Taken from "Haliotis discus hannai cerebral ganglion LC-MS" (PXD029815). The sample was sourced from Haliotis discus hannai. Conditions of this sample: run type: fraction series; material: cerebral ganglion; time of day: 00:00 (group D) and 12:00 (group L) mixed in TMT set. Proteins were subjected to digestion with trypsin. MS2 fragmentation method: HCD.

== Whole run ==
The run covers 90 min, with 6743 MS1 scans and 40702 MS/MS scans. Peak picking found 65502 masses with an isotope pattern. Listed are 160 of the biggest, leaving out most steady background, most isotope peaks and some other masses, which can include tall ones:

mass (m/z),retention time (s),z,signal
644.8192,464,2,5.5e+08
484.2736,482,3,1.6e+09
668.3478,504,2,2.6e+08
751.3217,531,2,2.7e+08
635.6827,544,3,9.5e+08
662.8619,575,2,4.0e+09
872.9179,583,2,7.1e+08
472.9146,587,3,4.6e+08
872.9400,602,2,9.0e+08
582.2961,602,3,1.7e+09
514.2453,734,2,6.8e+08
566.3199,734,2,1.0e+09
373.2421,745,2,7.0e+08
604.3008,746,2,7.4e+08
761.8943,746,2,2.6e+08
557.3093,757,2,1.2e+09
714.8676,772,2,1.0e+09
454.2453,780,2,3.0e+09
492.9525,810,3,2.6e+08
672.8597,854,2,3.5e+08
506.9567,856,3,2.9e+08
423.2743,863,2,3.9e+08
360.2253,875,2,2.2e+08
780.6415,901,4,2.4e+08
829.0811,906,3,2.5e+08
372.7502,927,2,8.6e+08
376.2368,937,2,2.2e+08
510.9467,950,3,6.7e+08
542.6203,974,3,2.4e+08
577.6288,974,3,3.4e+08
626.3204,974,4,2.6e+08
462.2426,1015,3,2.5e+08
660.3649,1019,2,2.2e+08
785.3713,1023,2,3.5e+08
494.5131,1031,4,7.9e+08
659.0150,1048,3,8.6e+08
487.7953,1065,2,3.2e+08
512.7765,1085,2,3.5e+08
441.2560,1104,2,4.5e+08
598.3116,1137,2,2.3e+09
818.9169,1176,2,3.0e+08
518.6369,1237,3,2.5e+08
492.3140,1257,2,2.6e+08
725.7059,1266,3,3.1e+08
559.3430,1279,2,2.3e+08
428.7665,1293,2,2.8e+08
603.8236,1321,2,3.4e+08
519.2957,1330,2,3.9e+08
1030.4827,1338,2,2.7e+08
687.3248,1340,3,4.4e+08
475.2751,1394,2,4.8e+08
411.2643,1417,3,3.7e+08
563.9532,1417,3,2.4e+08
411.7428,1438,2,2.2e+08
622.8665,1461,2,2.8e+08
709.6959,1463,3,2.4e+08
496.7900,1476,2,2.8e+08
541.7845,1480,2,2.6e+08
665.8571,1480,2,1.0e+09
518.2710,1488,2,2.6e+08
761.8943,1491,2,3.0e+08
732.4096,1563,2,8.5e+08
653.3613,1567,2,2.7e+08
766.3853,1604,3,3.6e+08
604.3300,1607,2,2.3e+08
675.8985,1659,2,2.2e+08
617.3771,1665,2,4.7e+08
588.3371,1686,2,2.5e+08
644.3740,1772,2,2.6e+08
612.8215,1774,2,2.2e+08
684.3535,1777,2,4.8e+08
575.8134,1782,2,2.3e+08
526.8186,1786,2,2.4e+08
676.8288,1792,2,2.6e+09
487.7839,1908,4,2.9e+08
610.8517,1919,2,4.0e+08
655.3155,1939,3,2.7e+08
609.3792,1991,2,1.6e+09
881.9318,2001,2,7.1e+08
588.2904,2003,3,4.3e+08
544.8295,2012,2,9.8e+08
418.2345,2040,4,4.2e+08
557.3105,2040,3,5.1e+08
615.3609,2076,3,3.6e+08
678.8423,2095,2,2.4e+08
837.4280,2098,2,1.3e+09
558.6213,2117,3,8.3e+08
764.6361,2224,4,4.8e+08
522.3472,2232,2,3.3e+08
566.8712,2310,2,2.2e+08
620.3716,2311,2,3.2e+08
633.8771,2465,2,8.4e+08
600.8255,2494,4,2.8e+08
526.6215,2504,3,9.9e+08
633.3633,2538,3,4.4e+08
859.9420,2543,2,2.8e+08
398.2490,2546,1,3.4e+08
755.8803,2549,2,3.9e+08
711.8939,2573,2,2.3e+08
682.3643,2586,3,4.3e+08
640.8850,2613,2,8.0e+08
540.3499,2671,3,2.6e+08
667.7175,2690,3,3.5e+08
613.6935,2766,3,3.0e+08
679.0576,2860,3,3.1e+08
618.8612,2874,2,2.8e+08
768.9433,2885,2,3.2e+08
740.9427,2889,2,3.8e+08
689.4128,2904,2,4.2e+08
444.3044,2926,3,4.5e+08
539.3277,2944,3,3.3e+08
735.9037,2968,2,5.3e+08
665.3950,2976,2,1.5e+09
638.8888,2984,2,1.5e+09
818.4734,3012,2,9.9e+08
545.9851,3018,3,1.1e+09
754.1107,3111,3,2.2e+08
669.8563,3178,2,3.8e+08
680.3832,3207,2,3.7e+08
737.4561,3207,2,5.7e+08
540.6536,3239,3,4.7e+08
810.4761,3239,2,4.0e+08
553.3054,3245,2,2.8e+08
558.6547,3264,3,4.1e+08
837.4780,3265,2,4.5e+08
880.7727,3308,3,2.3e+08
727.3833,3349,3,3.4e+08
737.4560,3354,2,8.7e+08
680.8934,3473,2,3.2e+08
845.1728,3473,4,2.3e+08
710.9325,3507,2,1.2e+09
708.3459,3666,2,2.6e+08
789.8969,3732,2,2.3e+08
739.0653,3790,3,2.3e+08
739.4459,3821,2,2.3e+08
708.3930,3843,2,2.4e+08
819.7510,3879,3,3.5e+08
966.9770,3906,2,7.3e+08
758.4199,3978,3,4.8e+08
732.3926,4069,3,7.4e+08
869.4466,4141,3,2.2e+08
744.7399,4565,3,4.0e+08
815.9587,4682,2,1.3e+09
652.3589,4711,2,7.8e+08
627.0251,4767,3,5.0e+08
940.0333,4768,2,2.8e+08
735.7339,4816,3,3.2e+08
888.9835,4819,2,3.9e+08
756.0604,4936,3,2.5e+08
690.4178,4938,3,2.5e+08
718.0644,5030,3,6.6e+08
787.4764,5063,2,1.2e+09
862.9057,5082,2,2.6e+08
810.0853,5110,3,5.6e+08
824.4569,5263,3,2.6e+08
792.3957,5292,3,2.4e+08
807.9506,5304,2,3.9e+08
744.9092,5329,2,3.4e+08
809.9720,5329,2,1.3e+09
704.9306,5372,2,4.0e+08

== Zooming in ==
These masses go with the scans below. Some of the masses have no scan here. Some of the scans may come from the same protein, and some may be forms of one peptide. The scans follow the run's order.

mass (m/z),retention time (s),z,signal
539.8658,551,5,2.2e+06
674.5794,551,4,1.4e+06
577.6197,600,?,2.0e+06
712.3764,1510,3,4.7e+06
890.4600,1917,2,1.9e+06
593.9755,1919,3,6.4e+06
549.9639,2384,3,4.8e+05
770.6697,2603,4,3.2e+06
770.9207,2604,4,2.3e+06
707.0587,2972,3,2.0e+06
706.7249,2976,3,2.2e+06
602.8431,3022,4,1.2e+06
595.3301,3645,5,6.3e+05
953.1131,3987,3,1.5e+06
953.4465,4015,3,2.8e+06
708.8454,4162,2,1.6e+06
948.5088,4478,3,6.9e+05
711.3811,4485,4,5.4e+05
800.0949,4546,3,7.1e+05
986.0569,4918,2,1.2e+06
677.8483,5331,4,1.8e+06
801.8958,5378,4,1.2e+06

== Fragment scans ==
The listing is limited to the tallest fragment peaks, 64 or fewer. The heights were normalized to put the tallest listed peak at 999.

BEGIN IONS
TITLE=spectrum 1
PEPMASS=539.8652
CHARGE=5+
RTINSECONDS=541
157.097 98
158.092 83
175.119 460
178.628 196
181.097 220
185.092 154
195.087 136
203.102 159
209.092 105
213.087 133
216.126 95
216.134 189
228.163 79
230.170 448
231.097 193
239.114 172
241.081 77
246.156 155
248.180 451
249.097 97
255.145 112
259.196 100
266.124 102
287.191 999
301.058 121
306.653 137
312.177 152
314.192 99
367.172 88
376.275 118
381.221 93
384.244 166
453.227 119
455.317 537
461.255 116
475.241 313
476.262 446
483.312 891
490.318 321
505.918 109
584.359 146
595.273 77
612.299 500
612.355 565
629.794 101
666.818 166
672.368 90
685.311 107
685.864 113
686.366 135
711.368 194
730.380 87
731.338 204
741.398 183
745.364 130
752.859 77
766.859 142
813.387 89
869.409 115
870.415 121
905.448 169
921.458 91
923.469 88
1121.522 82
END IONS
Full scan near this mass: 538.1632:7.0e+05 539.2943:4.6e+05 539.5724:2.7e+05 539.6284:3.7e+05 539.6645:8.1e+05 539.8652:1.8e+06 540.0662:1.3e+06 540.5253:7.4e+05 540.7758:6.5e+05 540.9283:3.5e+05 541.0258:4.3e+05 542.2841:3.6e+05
Peak identities:
175.12  y1
312.18  y2
475.24  y3
612.30  y4
306.65  y4(2+)
711.37  y5
905.45  y7
453.23  y7(2+)
1121.52  y9
629.79  y10(2+)
287.19  b1
384.24  b2
483.31  b3
612.36  b4
741.40  b5
158.09  y1-NH3
595.27  y4-NH3
685.31  y11-NH3(2+)
259.20  a1
455.32  a3
584.36  a4
195.09  int(GH)
203.10  int(ET-CO)
213.09  int(ET-H2O)
231.10  int(ET)
239.11  int(TH)
266.12  int(HQ)
367.17  int(THQ)
230.17  whole tag
Sequence: [TMT6plex]-GPVEETEVTHQHTDGHVHYHR with an M+1 precursor 95%

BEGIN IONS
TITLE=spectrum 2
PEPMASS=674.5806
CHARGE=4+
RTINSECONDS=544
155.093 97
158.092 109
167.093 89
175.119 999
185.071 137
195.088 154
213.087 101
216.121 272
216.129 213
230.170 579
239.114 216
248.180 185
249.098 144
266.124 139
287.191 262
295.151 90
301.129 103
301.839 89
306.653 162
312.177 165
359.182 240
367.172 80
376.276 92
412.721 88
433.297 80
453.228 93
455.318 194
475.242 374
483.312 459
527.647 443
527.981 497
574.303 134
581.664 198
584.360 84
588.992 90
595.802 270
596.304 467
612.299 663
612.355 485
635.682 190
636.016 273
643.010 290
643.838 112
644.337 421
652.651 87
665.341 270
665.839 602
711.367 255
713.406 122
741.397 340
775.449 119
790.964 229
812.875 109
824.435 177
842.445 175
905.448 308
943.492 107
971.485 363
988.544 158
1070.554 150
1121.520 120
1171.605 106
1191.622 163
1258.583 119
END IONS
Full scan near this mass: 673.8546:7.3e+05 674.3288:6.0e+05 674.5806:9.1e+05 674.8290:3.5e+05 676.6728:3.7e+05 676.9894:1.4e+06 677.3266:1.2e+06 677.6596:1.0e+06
Peak identities:
175.12  y1
312.18  y2
475.24  y3
612.30  y4
306.65  y4(2+)
711.37  y5
905.45  y7
453.23  y7(2+)
1121.52  y9
1258.58  y10
812.88  y13(2+)
287.19  b1
483.31  b3
612.36  b4
741.40  b5
842.45  b6
971.49  b7
1070.55  b8
1171.61  b9
158.09  y1-NH3
295.15  y2-NH3
824.44  b6-H2O
455.32  a3
584.36  a4
713.41  a5
943.49  a7
167.09  int(GH-CO)
195.09  int(GH)
239.11  int(TH)
266.12  int(HQ)
301.13  int(HY)
367.17  int(THQ)
230.17  whole tag
Sequence: [TMT6plex]-GPVEETEVTHQHTDGHVHYHR with an M+1 precursor 99%

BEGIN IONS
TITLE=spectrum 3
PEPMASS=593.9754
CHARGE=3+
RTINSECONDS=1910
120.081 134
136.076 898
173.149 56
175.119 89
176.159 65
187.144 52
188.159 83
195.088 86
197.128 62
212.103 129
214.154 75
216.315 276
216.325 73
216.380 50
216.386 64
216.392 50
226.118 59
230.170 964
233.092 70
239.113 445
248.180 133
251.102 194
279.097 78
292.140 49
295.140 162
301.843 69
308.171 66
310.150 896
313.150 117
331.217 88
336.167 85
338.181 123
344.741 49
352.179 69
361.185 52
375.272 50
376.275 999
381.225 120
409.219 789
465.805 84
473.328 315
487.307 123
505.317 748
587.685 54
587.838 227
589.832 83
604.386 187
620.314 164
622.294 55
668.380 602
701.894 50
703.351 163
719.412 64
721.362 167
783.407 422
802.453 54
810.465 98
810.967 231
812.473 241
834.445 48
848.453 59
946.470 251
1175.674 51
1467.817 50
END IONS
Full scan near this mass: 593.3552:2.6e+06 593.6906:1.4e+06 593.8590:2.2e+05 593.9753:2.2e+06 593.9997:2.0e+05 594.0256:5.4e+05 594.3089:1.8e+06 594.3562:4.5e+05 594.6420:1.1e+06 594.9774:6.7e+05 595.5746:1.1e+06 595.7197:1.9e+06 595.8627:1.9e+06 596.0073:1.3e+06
Peak identities:
376.28  y1
505.32  y2
668.38  y3
783.41  y4
946.47  y5
239.11  b2
310.15  b3
409.22  b4
620.31  b6
721.36  b7
361.19  b7(2+)
834.45  b8
487.31  y2-H2O
292.14  b3-H2O
703.35  b7-H2O
352.18  b7-H2O(2+)
381.23  a4
197.13  int(VP)
212.10  int(PN)
251.10  int(YD-CO)
279.10  int(YD)
295.14  int(PNT-H2O)
308.17  int(HAV)
313.15  int(PNT)
136.08  imm. Y
230.17  whole tag
Sequence: THAVPNTLYDYEK[TMT6plex] 99%

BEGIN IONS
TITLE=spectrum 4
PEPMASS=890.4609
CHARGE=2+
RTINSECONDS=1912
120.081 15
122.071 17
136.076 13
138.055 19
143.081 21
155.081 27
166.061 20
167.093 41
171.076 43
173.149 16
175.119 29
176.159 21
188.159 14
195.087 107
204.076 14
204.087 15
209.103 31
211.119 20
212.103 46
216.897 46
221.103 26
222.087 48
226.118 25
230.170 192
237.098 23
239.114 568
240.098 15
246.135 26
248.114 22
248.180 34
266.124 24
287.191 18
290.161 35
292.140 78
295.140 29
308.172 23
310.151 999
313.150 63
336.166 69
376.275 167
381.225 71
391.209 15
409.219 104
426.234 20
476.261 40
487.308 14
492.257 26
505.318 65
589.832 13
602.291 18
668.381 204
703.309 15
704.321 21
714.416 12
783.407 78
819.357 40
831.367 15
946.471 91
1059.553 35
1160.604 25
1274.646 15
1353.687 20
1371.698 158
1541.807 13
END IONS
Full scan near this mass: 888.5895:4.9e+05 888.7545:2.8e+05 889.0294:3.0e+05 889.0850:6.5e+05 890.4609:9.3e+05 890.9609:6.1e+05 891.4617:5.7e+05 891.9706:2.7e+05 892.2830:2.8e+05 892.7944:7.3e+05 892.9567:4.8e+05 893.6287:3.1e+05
The same neutral mass as scan 3, at another charge and at about the same time. Shared peaks include scan 3's b2, b3, b4, y1, y2, y3, y4 and y5.
Peak identities:
376.28  y1
505.32  y2
668.38  y3
783.41  y4
946.47  y5
1059.55  y6
1160.60  y7
1274.65  y8
1371.70  y9
1541.81  y11
239.11  b2
310.15  b3
409.22  b4
487.31  y2-H2O
1353.69  y9-H2O
221.10  b2-H2O
292.14  b3-H2O
391.21  b4-H2O
211.12  a2
381.23  a4
209.10  int(HA)
212.10  int(PN)
295.14  int(PNT-H2O)
308.17  int(HAV)
313.15  int(PNT)
426.23  int(PNTL)
704.32  int(PNTLYD)
136.08  imm. Y
230.17  whole tag
Sequence: THAVPNTLYDYEK[TMT6plex] 99%

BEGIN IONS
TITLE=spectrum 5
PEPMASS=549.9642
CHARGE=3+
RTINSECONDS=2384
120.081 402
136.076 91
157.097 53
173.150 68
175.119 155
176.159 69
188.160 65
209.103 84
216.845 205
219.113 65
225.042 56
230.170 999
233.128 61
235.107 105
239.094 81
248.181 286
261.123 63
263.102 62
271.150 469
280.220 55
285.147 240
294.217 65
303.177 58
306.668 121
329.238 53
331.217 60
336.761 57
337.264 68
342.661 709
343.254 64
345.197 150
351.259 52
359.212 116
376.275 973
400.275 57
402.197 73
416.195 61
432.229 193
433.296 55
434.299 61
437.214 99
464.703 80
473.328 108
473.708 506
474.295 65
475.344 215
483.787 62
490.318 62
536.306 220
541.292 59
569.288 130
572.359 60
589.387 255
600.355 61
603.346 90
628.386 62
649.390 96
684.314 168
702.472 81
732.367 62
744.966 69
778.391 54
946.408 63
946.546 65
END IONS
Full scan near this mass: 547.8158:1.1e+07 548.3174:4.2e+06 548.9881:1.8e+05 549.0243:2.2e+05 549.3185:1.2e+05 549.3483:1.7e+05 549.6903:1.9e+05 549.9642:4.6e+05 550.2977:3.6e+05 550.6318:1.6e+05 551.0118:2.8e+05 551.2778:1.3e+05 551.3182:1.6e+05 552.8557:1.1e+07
Peak identities:
376.28  y1
475.34  y2
589.39  y3
702.47  y4
345.20  b1
432.23  b2
569.29  b3
285.15  b3(2+)
684.31  b4
342.66  b4(2+)
416.20  b5(2+)
946.41  b6
473.71  b6(2+)
572.36  y3-NH3
946.55  y6-H2O
464.70  b6-H2O(2+)
541.29  a3
235.11  int(DF-CO)
263.10  int(DF)
120.08  imm. F
230.17  whole tag
Sequence: [TMT6plex]-DSHDFDLNVK[TMT6plex] 99%

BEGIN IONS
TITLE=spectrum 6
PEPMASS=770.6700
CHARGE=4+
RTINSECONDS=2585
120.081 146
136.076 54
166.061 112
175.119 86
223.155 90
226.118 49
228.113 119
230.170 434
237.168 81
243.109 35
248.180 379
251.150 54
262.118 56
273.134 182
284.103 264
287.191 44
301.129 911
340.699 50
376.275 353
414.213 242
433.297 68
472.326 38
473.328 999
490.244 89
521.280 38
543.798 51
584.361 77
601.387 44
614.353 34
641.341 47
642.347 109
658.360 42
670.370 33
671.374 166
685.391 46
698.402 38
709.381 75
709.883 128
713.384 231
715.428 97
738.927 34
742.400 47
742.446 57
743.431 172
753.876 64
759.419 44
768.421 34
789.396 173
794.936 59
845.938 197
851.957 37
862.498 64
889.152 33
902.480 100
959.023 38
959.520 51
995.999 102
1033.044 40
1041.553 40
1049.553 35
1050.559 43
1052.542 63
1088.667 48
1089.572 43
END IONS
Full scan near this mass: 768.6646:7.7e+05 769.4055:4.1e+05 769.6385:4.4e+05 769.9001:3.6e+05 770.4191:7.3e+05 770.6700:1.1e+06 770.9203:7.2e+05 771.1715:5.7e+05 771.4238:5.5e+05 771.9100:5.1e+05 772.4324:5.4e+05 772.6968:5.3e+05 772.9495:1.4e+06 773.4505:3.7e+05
Peak identities:
376.28  y1
473.33  y2
237.17  y2(2+)
601.39  y3
715.43  y4
862.50  y5
1088.67  y7
768.42  b12(2+)
996.00  b16(2+)
1052.54  b17(2+)
584.36  y3-NH3
698.40  y4-NH3
759.42  b12-H2O(2+)
120.08  imm. F
136.08  imm. Y
230.17  whole tag
Sequence: [TMT6plex]-YHIAGVGHDTVREPNDLLFNQPK[TMT6plex] with an M+1 precursor 90%

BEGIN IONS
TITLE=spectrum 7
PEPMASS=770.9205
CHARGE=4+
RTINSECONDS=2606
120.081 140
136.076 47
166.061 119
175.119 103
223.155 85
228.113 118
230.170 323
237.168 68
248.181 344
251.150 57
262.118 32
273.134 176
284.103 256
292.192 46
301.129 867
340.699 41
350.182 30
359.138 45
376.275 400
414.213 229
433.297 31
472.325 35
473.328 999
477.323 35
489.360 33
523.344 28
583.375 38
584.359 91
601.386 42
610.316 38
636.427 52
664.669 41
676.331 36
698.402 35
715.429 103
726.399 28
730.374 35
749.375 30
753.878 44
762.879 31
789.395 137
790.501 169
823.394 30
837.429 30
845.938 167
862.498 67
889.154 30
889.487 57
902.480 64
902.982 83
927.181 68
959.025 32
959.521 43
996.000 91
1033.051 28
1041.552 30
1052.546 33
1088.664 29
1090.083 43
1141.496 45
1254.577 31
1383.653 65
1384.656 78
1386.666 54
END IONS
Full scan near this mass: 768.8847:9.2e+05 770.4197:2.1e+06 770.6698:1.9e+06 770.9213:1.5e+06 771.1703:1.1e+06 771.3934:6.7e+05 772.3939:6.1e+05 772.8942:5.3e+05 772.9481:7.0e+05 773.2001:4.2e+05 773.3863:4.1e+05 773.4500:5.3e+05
Peak identities:
376.28  y1
473.33  y2
237.17  y2(2+)
601.39  y3
715.43  y4
862.50  y5
1088.66  y7
996.00  b16(2+)
1052.55  b17(2+)
583.38  y3-H2O
584.36  y3-NH3
698.40  y4-NH3
120.08  imm. F
136.08  imm. Y
230.17  whole tag
Sequence: [TMT6plex]-YHIAGVGHDTVREPNDLLFNQPK[TMT6plex] with an M+2 precursor 90%

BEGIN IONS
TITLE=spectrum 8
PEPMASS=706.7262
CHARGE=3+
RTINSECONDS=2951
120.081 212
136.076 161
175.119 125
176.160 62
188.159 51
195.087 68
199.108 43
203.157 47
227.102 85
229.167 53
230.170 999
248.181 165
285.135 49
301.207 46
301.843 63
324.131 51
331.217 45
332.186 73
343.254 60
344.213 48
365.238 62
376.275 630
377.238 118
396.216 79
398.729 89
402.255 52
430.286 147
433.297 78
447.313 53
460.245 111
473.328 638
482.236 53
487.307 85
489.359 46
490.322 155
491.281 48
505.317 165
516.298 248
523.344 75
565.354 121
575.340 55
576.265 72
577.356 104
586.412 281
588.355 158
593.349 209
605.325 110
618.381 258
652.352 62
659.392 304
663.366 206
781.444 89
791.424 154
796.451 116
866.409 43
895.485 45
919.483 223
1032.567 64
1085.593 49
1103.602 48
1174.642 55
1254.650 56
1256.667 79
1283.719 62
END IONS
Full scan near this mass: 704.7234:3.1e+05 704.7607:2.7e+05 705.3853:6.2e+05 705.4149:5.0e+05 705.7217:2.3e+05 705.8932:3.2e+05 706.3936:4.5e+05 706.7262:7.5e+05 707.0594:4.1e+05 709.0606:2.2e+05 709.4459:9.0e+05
Peak identities:
376.28  y1
473.33  y2
659.39  y4
796.45  y5
398.73  y5(2+)
1085.59  y8
331.22  b1
402.26  b2
516.30  b4
663.37  b5
791.42  b6
919.48  b7
1032.57  b8
1103.60  b9
1174.64  b10
324.13  int(HGE)
120.08  imm. F
230.17  whole tag
Sequence: [TMT6plex]-TAGGFQQIAAFHGEPK[TMT6plex] with an M+1 precursor 99%

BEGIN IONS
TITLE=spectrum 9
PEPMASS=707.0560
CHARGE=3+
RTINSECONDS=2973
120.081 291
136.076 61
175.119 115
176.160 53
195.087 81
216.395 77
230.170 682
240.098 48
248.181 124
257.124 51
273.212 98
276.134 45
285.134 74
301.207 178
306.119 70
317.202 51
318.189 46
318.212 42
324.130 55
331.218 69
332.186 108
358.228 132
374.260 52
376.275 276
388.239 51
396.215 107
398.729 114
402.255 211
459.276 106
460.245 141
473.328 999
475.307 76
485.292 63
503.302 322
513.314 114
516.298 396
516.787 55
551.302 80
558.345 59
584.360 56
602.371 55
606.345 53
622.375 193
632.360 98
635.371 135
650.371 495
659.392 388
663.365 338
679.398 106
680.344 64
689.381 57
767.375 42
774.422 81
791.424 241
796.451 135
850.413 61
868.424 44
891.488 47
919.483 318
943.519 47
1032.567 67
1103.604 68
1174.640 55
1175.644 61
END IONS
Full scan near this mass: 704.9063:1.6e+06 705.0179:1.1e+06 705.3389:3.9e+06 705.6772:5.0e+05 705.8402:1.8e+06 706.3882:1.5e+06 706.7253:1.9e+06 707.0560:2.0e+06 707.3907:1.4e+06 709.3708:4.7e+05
Peak identities:
376.28  y1
473.33  y2
602.37  y3
659.39  y4
796.45  y5
398.73  y5(2+)
943.52  y6
331.22  b1
402.26  b2
459.28  b3
516.30  b4
663.37  b5
791.42  b6
919.48  b7
1032.57  b8
1103.60  b9
1174.64  b10
584.36  y3-H2O
374.26  a2
635.37  a5
891.49  a7
195.09  int(HG)
257.12  int(QQ)
276.13  int(FQ)
285.13  int(FH)
306.12  int(HGE-H2O)
324.13  int(HGE)
120.08  imm. F
230.17  whole tag
1175.64  b10 M+1
Sequence: [TMT6plex]-TAGGFQQIAAFHGEPK[TMT6plex] with an M+2 precursor 99%

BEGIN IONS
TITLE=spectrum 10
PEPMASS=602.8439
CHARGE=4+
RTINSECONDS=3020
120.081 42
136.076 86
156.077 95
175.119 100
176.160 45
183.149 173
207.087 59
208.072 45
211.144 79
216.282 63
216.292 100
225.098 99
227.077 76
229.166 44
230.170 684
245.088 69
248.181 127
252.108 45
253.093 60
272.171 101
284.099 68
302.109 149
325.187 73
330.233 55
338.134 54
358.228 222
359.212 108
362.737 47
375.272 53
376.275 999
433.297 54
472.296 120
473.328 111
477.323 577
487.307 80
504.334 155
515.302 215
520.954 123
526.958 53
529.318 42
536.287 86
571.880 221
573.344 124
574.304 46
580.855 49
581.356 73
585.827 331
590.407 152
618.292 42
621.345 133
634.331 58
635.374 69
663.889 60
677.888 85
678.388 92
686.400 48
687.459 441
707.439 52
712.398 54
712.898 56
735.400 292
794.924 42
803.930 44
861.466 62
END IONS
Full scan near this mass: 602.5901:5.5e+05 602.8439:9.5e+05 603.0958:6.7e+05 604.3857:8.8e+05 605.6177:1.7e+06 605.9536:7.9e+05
Peak identities:
376.28  y1
477.32  y2
590.41  y3
687.46  y4
358.23  b1
362.74  b4(2+)
585.83  b8(2+)
621.35  b9(2+)
677.89  b10(2+)
735.40  b11(2+)
803.93  b12(2+)
536.29  b12(3+)
574.30  b13(3+)
707.44  b4-NH3
794.92  b12-H2O(2+)
330.23  a1
183.15  int(PL-CO)
211.14  int(PL)
225.10  int(N[Deamidated]H-CO)
252.11  int(HN)
253.09  int(N[Deamidated]H)
325.19  int(NPI)
120.08  imm. F
230.17  whole tag
678.39  b10(2+) M+1
Sequence: [TMT6plex]-QPLRPFSDAIN[Deamidated]HNPITK[TMT6plex] with an M+1 precursor 90%

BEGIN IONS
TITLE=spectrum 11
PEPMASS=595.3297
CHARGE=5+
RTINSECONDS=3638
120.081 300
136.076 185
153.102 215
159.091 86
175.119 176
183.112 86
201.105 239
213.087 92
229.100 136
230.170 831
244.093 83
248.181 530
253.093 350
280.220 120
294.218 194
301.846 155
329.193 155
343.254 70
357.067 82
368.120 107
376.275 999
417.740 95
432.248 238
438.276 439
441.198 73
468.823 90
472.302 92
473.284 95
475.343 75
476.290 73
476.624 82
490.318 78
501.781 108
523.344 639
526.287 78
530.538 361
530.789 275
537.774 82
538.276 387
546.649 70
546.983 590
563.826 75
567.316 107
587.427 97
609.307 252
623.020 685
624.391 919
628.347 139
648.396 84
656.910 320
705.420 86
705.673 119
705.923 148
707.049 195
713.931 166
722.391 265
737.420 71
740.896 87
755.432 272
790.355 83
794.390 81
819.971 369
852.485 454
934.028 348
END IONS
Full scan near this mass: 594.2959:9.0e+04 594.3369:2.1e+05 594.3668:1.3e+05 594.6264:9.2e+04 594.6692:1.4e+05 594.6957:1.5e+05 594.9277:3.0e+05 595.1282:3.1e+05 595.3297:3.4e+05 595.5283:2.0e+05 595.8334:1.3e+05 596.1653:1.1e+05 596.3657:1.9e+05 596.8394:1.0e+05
Peak identities:
376.28  y1
523.34  y2
624.39  y3
755.43  y4
852.49  y5
587.43  b1
294.22  b1(2+)
656.91  b7(2+)
438.28  b7(3+)
713.93  b8(2+)
476.29  b8(3+)
819.97  b10(2+)
546.98  b10(3+)
934.03  b12(2+)
623.02  b12(3+)
707.05  b14(3+)
737.42  y4-H2O
417.74  y5-H2O(2+)
468.82  b4-NH3(2+)
648.40  b7-NH3(2+)
705.42  b8-NH3(2+)
201.11  int(PM-CO)
213.09  int(PD)
229.10  int(PM)
253.09  int(N[Deamidated]H)
368.12  int(N[Deamidated]HD)
441.20  int(PDLN[Deamidated])
120.08  imm. F
230.17  whole tag
476.62  b8(3+) M+1
705.92  b8-NH3(2+) M+1
Sequence: [TMT6plex]-K[TMT6plex]PLRPFDNPDLN[Deamidated]HDPMTFK[TMT6plex] with an M+2 precursor 90%

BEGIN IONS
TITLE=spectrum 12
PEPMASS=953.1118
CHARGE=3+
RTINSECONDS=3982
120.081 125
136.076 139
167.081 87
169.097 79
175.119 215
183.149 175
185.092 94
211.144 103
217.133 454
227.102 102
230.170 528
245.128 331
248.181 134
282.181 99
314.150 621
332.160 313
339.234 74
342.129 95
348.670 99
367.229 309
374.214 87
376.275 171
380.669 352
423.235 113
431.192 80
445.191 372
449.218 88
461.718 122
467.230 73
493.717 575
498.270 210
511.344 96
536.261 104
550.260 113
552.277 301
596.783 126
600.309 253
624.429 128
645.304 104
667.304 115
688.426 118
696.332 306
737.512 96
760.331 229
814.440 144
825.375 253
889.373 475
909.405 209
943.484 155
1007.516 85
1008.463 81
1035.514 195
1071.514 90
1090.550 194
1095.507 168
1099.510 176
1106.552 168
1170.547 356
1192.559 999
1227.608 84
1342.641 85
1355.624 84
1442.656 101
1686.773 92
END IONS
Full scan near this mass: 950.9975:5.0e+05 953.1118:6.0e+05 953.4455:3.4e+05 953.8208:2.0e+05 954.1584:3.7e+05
Peak identities:
175.12  y1
423.24  y3
552.28  y4
667.30  y5
909.41  y7
1095.51  y9
1192.56  y10
596.78  y10(2+)
1355.62  y11
1442.66  y12
1686.77  y14
367.23  b1
498.27  b2
645.30  b3
760.33  b4
380.67  b4(2+)
889.37  b5
445.19  b5(2+)
493.72  b6(2+)
1099.51  b7
550.26  b7(2+)
1170.55  b8
314.15  b3-H2O(2+)
696.33  b4-CH4SO
825.38  b5-CH4SO
1035.51  b7-CH4SO
1106.55  b8-CH4SO
339.23  a1
1071.51  a7
167.08  int(PS-H2O)
169.10  int(AP)
183.15  int(PL-CO)
185.09  int(PS)
211.14  int(PL)
217.13  int(PF-CO)
227.10  int(EP)
245.13  int(PF)
282.18  int(PLA)
332.16  int(PFS)
342.13  int(DEP)
120.08  imm. F
136.08  imm. Y
230.17  whole tag
Sequence: [TMT6plex]-HMM[Oxidation]DEPLAPFSYPSVNQDEFTR with an M+1 precursor 95%

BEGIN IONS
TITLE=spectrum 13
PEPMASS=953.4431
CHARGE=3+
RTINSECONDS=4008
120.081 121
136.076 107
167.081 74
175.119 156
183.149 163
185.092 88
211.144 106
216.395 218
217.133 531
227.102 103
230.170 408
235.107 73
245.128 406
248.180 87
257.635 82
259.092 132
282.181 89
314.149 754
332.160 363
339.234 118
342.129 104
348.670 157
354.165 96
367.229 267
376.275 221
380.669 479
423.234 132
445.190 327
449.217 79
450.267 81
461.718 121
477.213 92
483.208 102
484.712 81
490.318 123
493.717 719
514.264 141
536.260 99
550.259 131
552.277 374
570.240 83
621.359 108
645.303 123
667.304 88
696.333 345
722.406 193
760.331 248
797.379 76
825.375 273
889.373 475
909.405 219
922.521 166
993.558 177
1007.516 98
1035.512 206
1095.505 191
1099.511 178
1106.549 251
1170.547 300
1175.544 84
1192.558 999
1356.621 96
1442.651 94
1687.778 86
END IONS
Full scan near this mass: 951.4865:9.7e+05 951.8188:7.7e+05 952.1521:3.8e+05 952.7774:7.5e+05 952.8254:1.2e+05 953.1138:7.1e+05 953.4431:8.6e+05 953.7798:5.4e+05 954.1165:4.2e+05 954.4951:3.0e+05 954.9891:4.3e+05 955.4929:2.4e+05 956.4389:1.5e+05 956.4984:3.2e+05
Peak identities:
175.12  y1
423.23  y3
552.28  y4
667.30  y5
909.41  y7
1095.51  y9
1192.56  y10
1442.65  y12
367.23  b1
514.26  b2
257.64  b2(2+)
645.30  b3
760.33  b4
380.67  b4(2+)
889.37  b5
445.19  b5(2+)
493.72  b6(2+)
1099.51  b7
550.26  b7(2+)
1170.55  b8
450.27  b2-CH4SO
314.15  b3-H2O(2+)
696.33  b4-CH4SO
825.38  b5-CH4SO
484.71  b6-H2O(2+)
1035.51  b7-CH4SO
1106.55  b8-CH4SO
339.23  a1
167.08  int(PS-H2O)
183.15  int(PL-CO)
185.09  int(PS)
211.14  int(PL)
217.13  int(PF-CO)
227.10  int(EP)
235.11  int(FS)
245.13  int(PF)
282.18  int(PLA)
332.16  int(PFS)
342.13  int(DEP)
120.08  imm. F
136.08  imm. Y
230.17  whole tag
Sequence: [TMT6plex]-HM[Oxidation]MDEPLAPFSYPSVNQDEFTR with an M+2 precursor 98%

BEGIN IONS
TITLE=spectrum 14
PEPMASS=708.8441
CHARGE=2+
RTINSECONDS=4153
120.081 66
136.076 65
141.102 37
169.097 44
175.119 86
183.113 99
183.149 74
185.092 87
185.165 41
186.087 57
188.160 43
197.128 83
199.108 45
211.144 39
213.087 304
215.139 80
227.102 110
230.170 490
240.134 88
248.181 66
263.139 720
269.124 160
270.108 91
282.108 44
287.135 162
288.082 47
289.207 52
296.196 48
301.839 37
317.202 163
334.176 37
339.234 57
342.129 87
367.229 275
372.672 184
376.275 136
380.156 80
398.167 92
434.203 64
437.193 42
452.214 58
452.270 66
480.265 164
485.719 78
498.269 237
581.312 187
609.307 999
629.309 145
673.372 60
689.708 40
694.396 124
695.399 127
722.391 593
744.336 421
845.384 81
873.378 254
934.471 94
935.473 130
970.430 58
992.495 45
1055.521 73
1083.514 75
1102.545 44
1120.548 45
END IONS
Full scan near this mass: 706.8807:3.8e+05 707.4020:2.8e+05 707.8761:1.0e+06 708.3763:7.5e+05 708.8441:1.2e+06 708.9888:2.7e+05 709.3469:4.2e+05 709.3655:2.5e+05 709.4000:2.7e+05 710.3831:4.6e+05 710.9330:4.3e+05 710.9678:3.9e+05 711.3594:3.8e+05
Peak identities:
263.14  y2
334.18  y3
367.23  b1
498.27  b2
629.31  b3
744.34  b4
873.38  b5
437.19  b5(2+)
970.43  b6
485.72  b6(2+)
1083.51  b7
339.23  a1
845.38  a5
1055.52  a7
342.13  int(DEP)
120.08  imm. F
230.17  whole tag
Sequence: [TMT6plex]-HMMDEPLAPF 99%

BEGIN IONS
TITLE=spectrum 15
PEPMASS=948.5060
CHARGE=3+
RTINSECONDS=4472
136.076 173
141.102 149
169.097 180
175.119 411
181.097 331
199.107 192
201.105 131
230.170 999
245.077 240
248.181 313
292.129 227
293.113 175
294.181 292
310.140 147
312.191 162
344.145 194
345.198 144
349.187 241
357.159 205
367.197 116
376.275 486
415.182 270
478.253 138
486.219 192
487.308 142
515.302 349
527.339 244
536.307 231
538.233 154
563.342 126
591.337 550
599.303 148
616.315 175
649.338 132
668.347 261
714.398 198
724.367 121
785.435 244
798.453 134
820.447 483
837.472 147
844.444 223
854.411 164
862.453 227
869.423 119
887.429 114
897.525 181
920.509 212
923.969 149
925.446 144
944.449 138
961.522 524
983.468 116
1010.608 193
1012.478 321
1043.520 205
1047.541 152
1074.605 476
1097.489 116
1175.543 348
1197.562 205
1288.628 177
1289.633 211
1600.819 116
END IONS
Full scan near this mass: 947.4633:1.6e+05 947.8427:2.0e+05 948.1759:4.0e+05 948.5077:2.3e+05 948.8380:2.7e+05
Peak identities:
175.12  y1
668.35  y6
854.41  y8
925.45  y9
1012.48  y10
1175.54  y11
1288.63  y12
478.25  b2
591.34  b3
862.45  b6
961.52  b7
1074.61  b8
527.34  b3-CH4SO
798.45  b6-CH4SO
844.44  b6-H2O
897.53  b7-CH4SO
1010.61  b8-CH4SO
563.34  a3
294.18  int(PTI-H2O)
312.19  int(PTI)
367.20  int(PAPT)
136.08  imm. Y
230.17  whole tag
1289.63  y12 M+1
Sequence: [TMT6plex]-TM[Oxidation]IPSSVIPAPTIIYSAGEGHALDR with an M+2 precursor 99%

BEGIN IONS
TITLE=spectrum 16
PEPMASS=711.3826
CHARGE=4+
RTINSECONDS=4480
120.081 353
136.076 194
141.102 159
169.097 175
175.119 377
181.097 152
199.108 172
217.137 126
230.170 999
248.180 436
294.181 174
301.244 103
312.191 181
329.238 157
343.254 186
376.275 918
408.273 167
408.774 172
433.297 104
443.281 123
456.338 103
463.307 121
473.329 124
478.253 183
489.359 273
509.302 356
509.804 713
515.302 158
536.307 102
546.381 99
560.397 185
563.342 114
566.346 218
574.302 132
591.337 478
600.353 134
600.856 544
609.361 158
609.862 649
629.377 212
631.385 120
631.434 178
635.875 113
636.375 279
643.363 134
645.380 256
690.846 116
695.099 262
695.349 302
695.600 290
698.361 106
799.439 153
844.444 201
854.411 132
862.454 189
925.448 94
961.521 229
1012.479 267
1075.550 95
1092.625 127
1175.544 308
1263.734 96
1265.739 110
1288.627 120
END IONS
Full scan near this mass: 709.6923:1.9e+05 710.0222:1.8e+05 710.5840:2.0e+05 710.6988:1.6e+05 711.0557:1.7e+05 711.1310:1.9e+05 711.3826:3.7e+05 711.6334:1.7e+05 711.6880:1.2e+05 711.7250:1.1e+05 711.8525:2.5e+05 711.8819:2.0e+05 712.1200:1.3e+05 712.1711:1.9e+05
Peak identities:
175.12  y1
854.41  y8
925.45  y9
1012.48  y10
1175.54  y11
1288.63  y12
478.25  b2
591.34  b3
862.45  b6
961.52  b7
844.44  b6-H2O
563.34  a3
136.08  imm. Y
230.17  whole tag
Sequence: [TMT6plex]-TM[Oxidation]IPSSVIPAPTIIYSAGEGHALDR with an M+1 precursor 90%

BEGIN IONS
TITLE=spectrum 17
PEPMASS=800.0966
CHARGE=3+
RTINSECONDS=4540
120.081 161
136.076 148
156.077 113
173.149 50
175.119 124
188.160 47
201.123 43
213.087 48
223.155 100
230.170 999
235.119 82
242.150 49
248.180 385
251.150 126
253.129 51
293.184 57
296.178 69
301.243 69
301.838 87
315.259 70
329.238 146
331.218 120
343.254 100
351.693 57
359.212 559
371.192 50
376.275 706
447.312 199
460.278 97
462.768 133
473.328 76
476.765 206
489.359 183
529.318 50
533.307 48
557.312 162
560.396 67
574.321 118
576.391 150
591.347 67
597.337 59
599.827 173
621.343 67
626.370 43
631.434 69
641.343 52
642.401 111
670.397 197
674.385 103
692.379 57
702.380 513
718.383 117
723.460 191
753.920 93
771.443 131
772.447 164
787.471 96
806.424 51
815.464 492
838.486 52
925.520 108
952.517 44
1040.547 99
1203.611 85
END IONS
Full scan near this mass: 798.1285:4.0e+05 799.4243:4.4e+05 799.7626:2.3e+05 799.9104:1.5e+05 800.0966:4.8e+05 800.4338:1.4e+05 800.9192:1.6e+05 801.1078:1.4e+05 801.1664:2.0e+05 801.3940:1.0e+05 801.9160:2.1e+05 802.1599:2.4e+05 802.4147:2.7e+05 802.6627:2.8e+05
Peak identities:
376.28  y1
489.36  y2
576.39  y3
723.46  y4
838.49  y5
925.52  y6
1040.55  y7
1203.61  y8
329.24  b1
460.28  b2
574.32  b3
702.38  b4
815.46  b5
952.52  b6
476.77  b6(2+)
533.31  b7(2+)
597.34  b8(2+)
301.24  a1
674.39  a4
787.47  a5
120.08  imm. F
136.08  imm. Y
230.17  whole tag
Sequence: [TMT6plex]-VMNQLHLQYDSDFSLK[TMT6plex] with an M+2 precursor 99%

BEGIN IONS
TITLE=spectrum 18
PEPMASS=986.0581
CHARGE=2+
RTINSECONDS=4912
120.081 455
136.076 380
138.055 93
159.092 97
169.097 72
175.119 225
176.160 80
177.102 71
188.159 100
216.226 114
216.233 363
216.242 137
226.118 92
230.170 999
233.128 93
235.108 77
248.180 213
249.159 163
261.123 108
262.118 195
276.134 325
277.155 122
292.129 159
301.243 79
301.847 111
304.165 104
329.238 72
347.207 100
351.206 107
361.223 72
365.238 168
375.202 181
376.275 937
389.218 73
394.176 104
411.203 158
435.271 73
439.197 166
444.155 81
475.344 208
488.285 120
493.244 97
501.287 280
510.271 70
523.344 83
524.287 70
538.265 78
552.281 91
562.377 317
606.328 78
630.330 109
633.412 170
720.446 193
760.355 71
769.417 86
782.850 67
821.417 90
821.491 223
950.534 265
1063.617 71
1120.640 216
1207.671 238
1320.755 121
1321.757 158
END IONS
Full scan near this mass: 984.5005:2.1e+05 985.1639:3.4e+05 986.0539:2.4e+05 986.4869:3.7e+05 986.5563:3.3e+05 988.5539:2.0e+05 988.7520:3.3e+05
Peak identities:
376.28  y1
475.34  y2
562.38  y3
633.41  y4
720.45  y5
821.49  y6
950.53  y7
1063.62  y8
1120.64  y9
1207.67  y10
1320.76  y11
277.16  b2
552.28  b5
249.16  a2
524.29  a5
276.13  int(AGF)
292.13  int(YAG)
304.17  int(GFV)
375.20  int(AGFV)
439.20  int(YAGF)
120.08  imm. F
136.08  imm. Y
230.17  whole tag
1321.76  y11 M+1
Sequence: IYAGFVLSGIETSASVK[TMT6plex] 99%

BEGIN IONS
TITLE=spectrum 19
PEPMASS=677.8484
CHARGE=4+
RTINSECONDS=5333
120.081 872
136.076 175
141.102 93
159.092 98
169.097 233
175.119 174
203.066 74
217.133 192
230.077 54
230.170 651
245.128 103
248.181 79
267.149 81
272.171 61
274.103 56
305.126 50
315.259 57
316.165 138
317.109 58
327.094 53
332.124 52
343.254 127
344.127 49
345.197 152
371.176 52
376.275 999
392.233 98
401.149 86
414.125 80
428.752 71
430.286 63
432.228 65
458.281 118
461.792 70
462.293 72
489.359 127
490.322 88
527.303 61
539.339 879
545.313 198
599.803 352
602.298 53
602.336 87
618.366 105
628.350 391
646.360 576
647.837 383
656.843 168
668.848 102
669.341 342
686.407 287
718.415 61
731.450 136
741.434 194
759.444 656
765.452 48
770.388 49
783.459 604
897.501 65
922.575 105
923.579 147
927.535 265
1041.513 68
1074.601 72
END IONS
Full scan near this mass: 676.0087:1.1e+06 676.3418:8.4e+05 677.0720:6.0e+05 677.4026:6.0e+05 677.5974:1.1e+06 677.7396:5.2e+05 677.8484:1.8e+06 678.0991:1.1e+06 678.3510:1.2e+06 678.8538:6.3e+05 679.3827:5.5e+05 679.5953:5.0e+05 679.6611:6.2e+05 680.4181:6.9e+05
Peak identities:
376.28  y1
539.34  y2
686.41  y3
783.46  y4
392.23  y4(2+)
897.50  y5
345.20  b1
458.28  b2
545.31  b3
646.36  b4
759.44  b5
927.54  b7
1074.60  b8
765.45  y4-H2O
527.30  b3-H2O
628.35  b4-H2O
741.43  b5-H2O
430.29  a2
618.37  a4
731.45  a5
141.10  int(PA-CO)
169.10  int(PA)
203.07  int(SD)
217.13  int(PF-CO)
230.08  int(NN[Deamidated])
245.13  int(PF)
274.10  int(SDA)
316.17  int(PAF)
317.11  int(SNN[Deamidated])
120.08  imm. F
136.08  imm. Y
230.17  whole tag
Sequence: [TMT6plex]-DLSTLPAFFSDASNN[Deamidated]NPFYK[TMT6plex] with an M+1 precursor 40%; or [TMT6plex]-DLSTLPAFFSDASN[Deamidated]NNPFYK[TMT6plex] with an M+1 precursor 35%; or [TMT6plex]-DLSTLPAFFSDASNNN[Deamidated]PFYK[TMT6plex] with an M+1 precursor 5%; or [TMT6plex]-DLSTLPAFFSDASNNNPFYK[TMT6plex] with an M+2 precursor 5%
Deamidation and a 13C precursor both add about 1 Da.

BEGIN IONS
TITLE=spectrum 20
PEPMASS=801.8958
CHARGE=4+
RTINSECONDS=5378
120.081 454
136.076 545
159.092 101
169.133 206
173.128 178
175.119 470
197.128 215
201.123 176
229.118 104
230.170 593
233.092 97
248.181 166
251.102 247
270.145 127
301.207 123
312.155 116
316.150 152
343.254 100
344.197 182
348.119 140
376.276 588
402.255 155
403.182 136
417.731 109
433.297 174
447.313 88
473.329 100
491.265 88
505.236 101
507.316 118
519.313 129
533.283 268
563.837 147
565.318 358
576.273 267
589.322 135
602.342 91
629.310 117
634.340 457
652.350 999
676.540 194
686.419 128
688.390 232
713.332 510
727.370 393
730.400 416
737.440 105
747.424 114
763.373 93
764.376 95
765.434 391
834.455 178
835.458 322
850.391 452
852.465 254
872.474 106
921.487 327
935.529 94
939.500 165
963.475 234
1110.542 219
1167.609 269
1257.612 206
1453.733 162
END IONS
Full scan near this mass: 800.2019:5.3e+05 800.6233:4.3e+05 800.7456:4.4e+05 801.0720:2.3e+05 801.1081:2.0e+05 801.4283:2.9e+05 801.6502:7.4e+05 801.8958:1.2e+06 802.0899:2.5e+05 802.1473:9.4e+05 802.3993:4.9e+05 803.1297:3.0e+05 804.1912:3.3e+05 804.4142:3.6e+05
Peak identities:
175.12  y1
505.24  y4
576.27  y5
713.33  y6
850.39  y7
963.48  y8
1110.54  y9
1257.61  y10
629.31  y10(2+)
1453.73  y12
727.37  y12(2+)
301.21  b1
402.26  b2
565.32  b3
652.35  b4
765.43  b5
852.47  b6
939.50  b7
1167.61  b9
634.34  b4-H2O
747.42  b5-H2O
834.46  b6-H2O
921.49  b7-H2O
737.44  a5
169.13  int(PV-CO)
173.13  int(SI-CO)
197.13  int(PV)
201.12  int(SI)
229.12  int(LD)
233.09  int(YS-H2O)
251.10  int(YS)
312.16  int(DPV)
316.15  int(SLD)
344.20  int(PVF)
403.18  int(SSLD)
491.27  int(PVFF)
120.08  imm. F
136.08  imm. Y
230.17  whole tag
835.46  b6-H2O M+1
Sequence: [TMT6plex]-ATYSISSLDYSAFDPVFFLHHANTDR with an M+1 precursor 99%

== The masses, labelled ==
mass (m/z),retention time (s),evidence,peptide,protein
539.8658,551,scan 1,[TMT6plex]-GPVEETEVTHQHTDGHVHYHR with an M+1 precursor,Hemocyanin type 2 (A0A7R6MNQ8)
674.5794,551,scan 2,[TMT6plex]-GPVEETEVTHQHTDGHVHYHR with an M+1 precursor,Hemocyanin type 2 (A0A7R6MNQ8)
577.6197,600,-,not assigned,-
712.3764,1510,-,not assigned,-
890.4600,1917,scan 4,THAVPNTLYDYEK[TMT6plex],Hemocyanin type 2 (A0A7R6MNQ8)
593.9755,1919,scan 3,THAVPNTLYDYEK[TMT6plex],Hemocyanin type 2 (A0A7R6MNQ8)
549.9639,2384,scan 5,[TMT6plex]-DSHDFDLNVK[TMT6plex],Hemocyanin type 2 (A0A7R6MNQ8)
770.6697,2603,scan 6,[TMT6plex]-YHIAGVGHDTVREPNDLLFNQPK[TMT6plex] with an M+1 precursor,Hemocyanin type 2 (A0A7R6MNQ8)
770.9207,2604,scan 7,[TMT6plex]-YHIAGVGHDTVREPNDLLFNQPK[TMT6plex] with an M+2 precursor,Hemocyanin type 2 (A0A7R6MNQ8)
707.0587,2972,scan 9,[TMT6plex]-TAGGFQQIAAFHGEPK[TMT6plex] with an M+2 precursor,Hemocyanin type 2 (A0A7R6MNQ8)
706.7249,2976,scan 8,[TMT6plex]-TAGGFQQIAAFHGEPK[TMT6plex] with an M+1 precursor,Hemocyanin type 2 (A0A7R6MNQ8)
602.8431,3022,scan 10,[TMT6plex]-QPLRPFSDAIN[Deamidated]HNPITK[TMT6plex] with an M+1 precursor,Hemocyanin type 2 (A0A7R6MNQ8)
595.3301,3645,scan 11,[TMT6plex]-K[TMT6plex]PLRPFDNPDLN[Deamidated]HDPMTFK[TMT6plex] with an M+2 precursor,Hemocyanin type 2 (A0A7R6MNQ8)
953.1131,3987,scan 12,[TMT6plex]-HMM[Oxidation]DEPLAPFSYPSVNQDEFTR with an M+1 precursor,Hemocyanin type 2 (A0A7R6MNQ8)
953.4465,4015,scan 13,[TMT6plex]-HM[Oxidation]MDEPLAPFSYPSVNQDEFTR with an M+2 precursor,Hemocyanin type 2 (A0A7R6MNQ8)
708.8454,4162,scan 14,[TMT6plex]-HMMDEPLAPF,Hemocyanin type 2 (A0A7R6MNQ8)
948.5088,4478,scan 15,[TMT6plex]-TM[Oxidation]IPSSVIPAPTIIYSAGEGHALDR with an M+2 precursor,Hemocyanin type 2 (A0A7R6MNQ8)
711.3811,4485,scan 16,[TMT6plex]-TM[Oxidation]IPSSVIPAPTIIYSAGEGHALDR with an M+1 precursor,Hemocyanin type 2 (A0A7R6MNQ8)
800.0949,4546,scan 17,[TMT6plex]-VMNQLHLQYDSDFSLK[TMT6plex] with an M+2 precursor,Hemocyanin type 2 (A0A7R6MNQ8)
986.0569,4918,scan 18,IYAGFVLSGIETSASVK[TMT6plex],Hemocyanin type 2 (A0A7R6MNQ8)
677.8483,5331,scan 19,[TMT6plex]-DLSTLPAFFSDASNN[Deamidated]NPFYK[TMT6plex] with an M+1 precursor (uncertain),Hemocyanin type 2 (A0A7R6MNQ8)
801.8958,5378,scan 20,[TMT6plex]-ATYSISSLDYSAFDPVFFLHHANTDR with an M+1 precursor,Hemocyanin type 2 (A0A7R6MNQ8)

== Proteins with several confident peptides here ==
- Scans 1, 2, 3, 4, 5, 6, 7, 8, 9, 10, 11, 12, 13, 14, 15, 16, 17, 18, 19 and 20: 14 peptides of Hemocyanin type 2 (A0A7R6MNQ8, Haliotis discus). These scans cover residues 842-857, 1413-1438, 1466-1484, 1598-1607, 2320-2332, 2449-2473, 2713-2729, 2829-2844, 2874-2894, 2987-3029, 3120-3141 and 3185-3201 of its 3426 residues.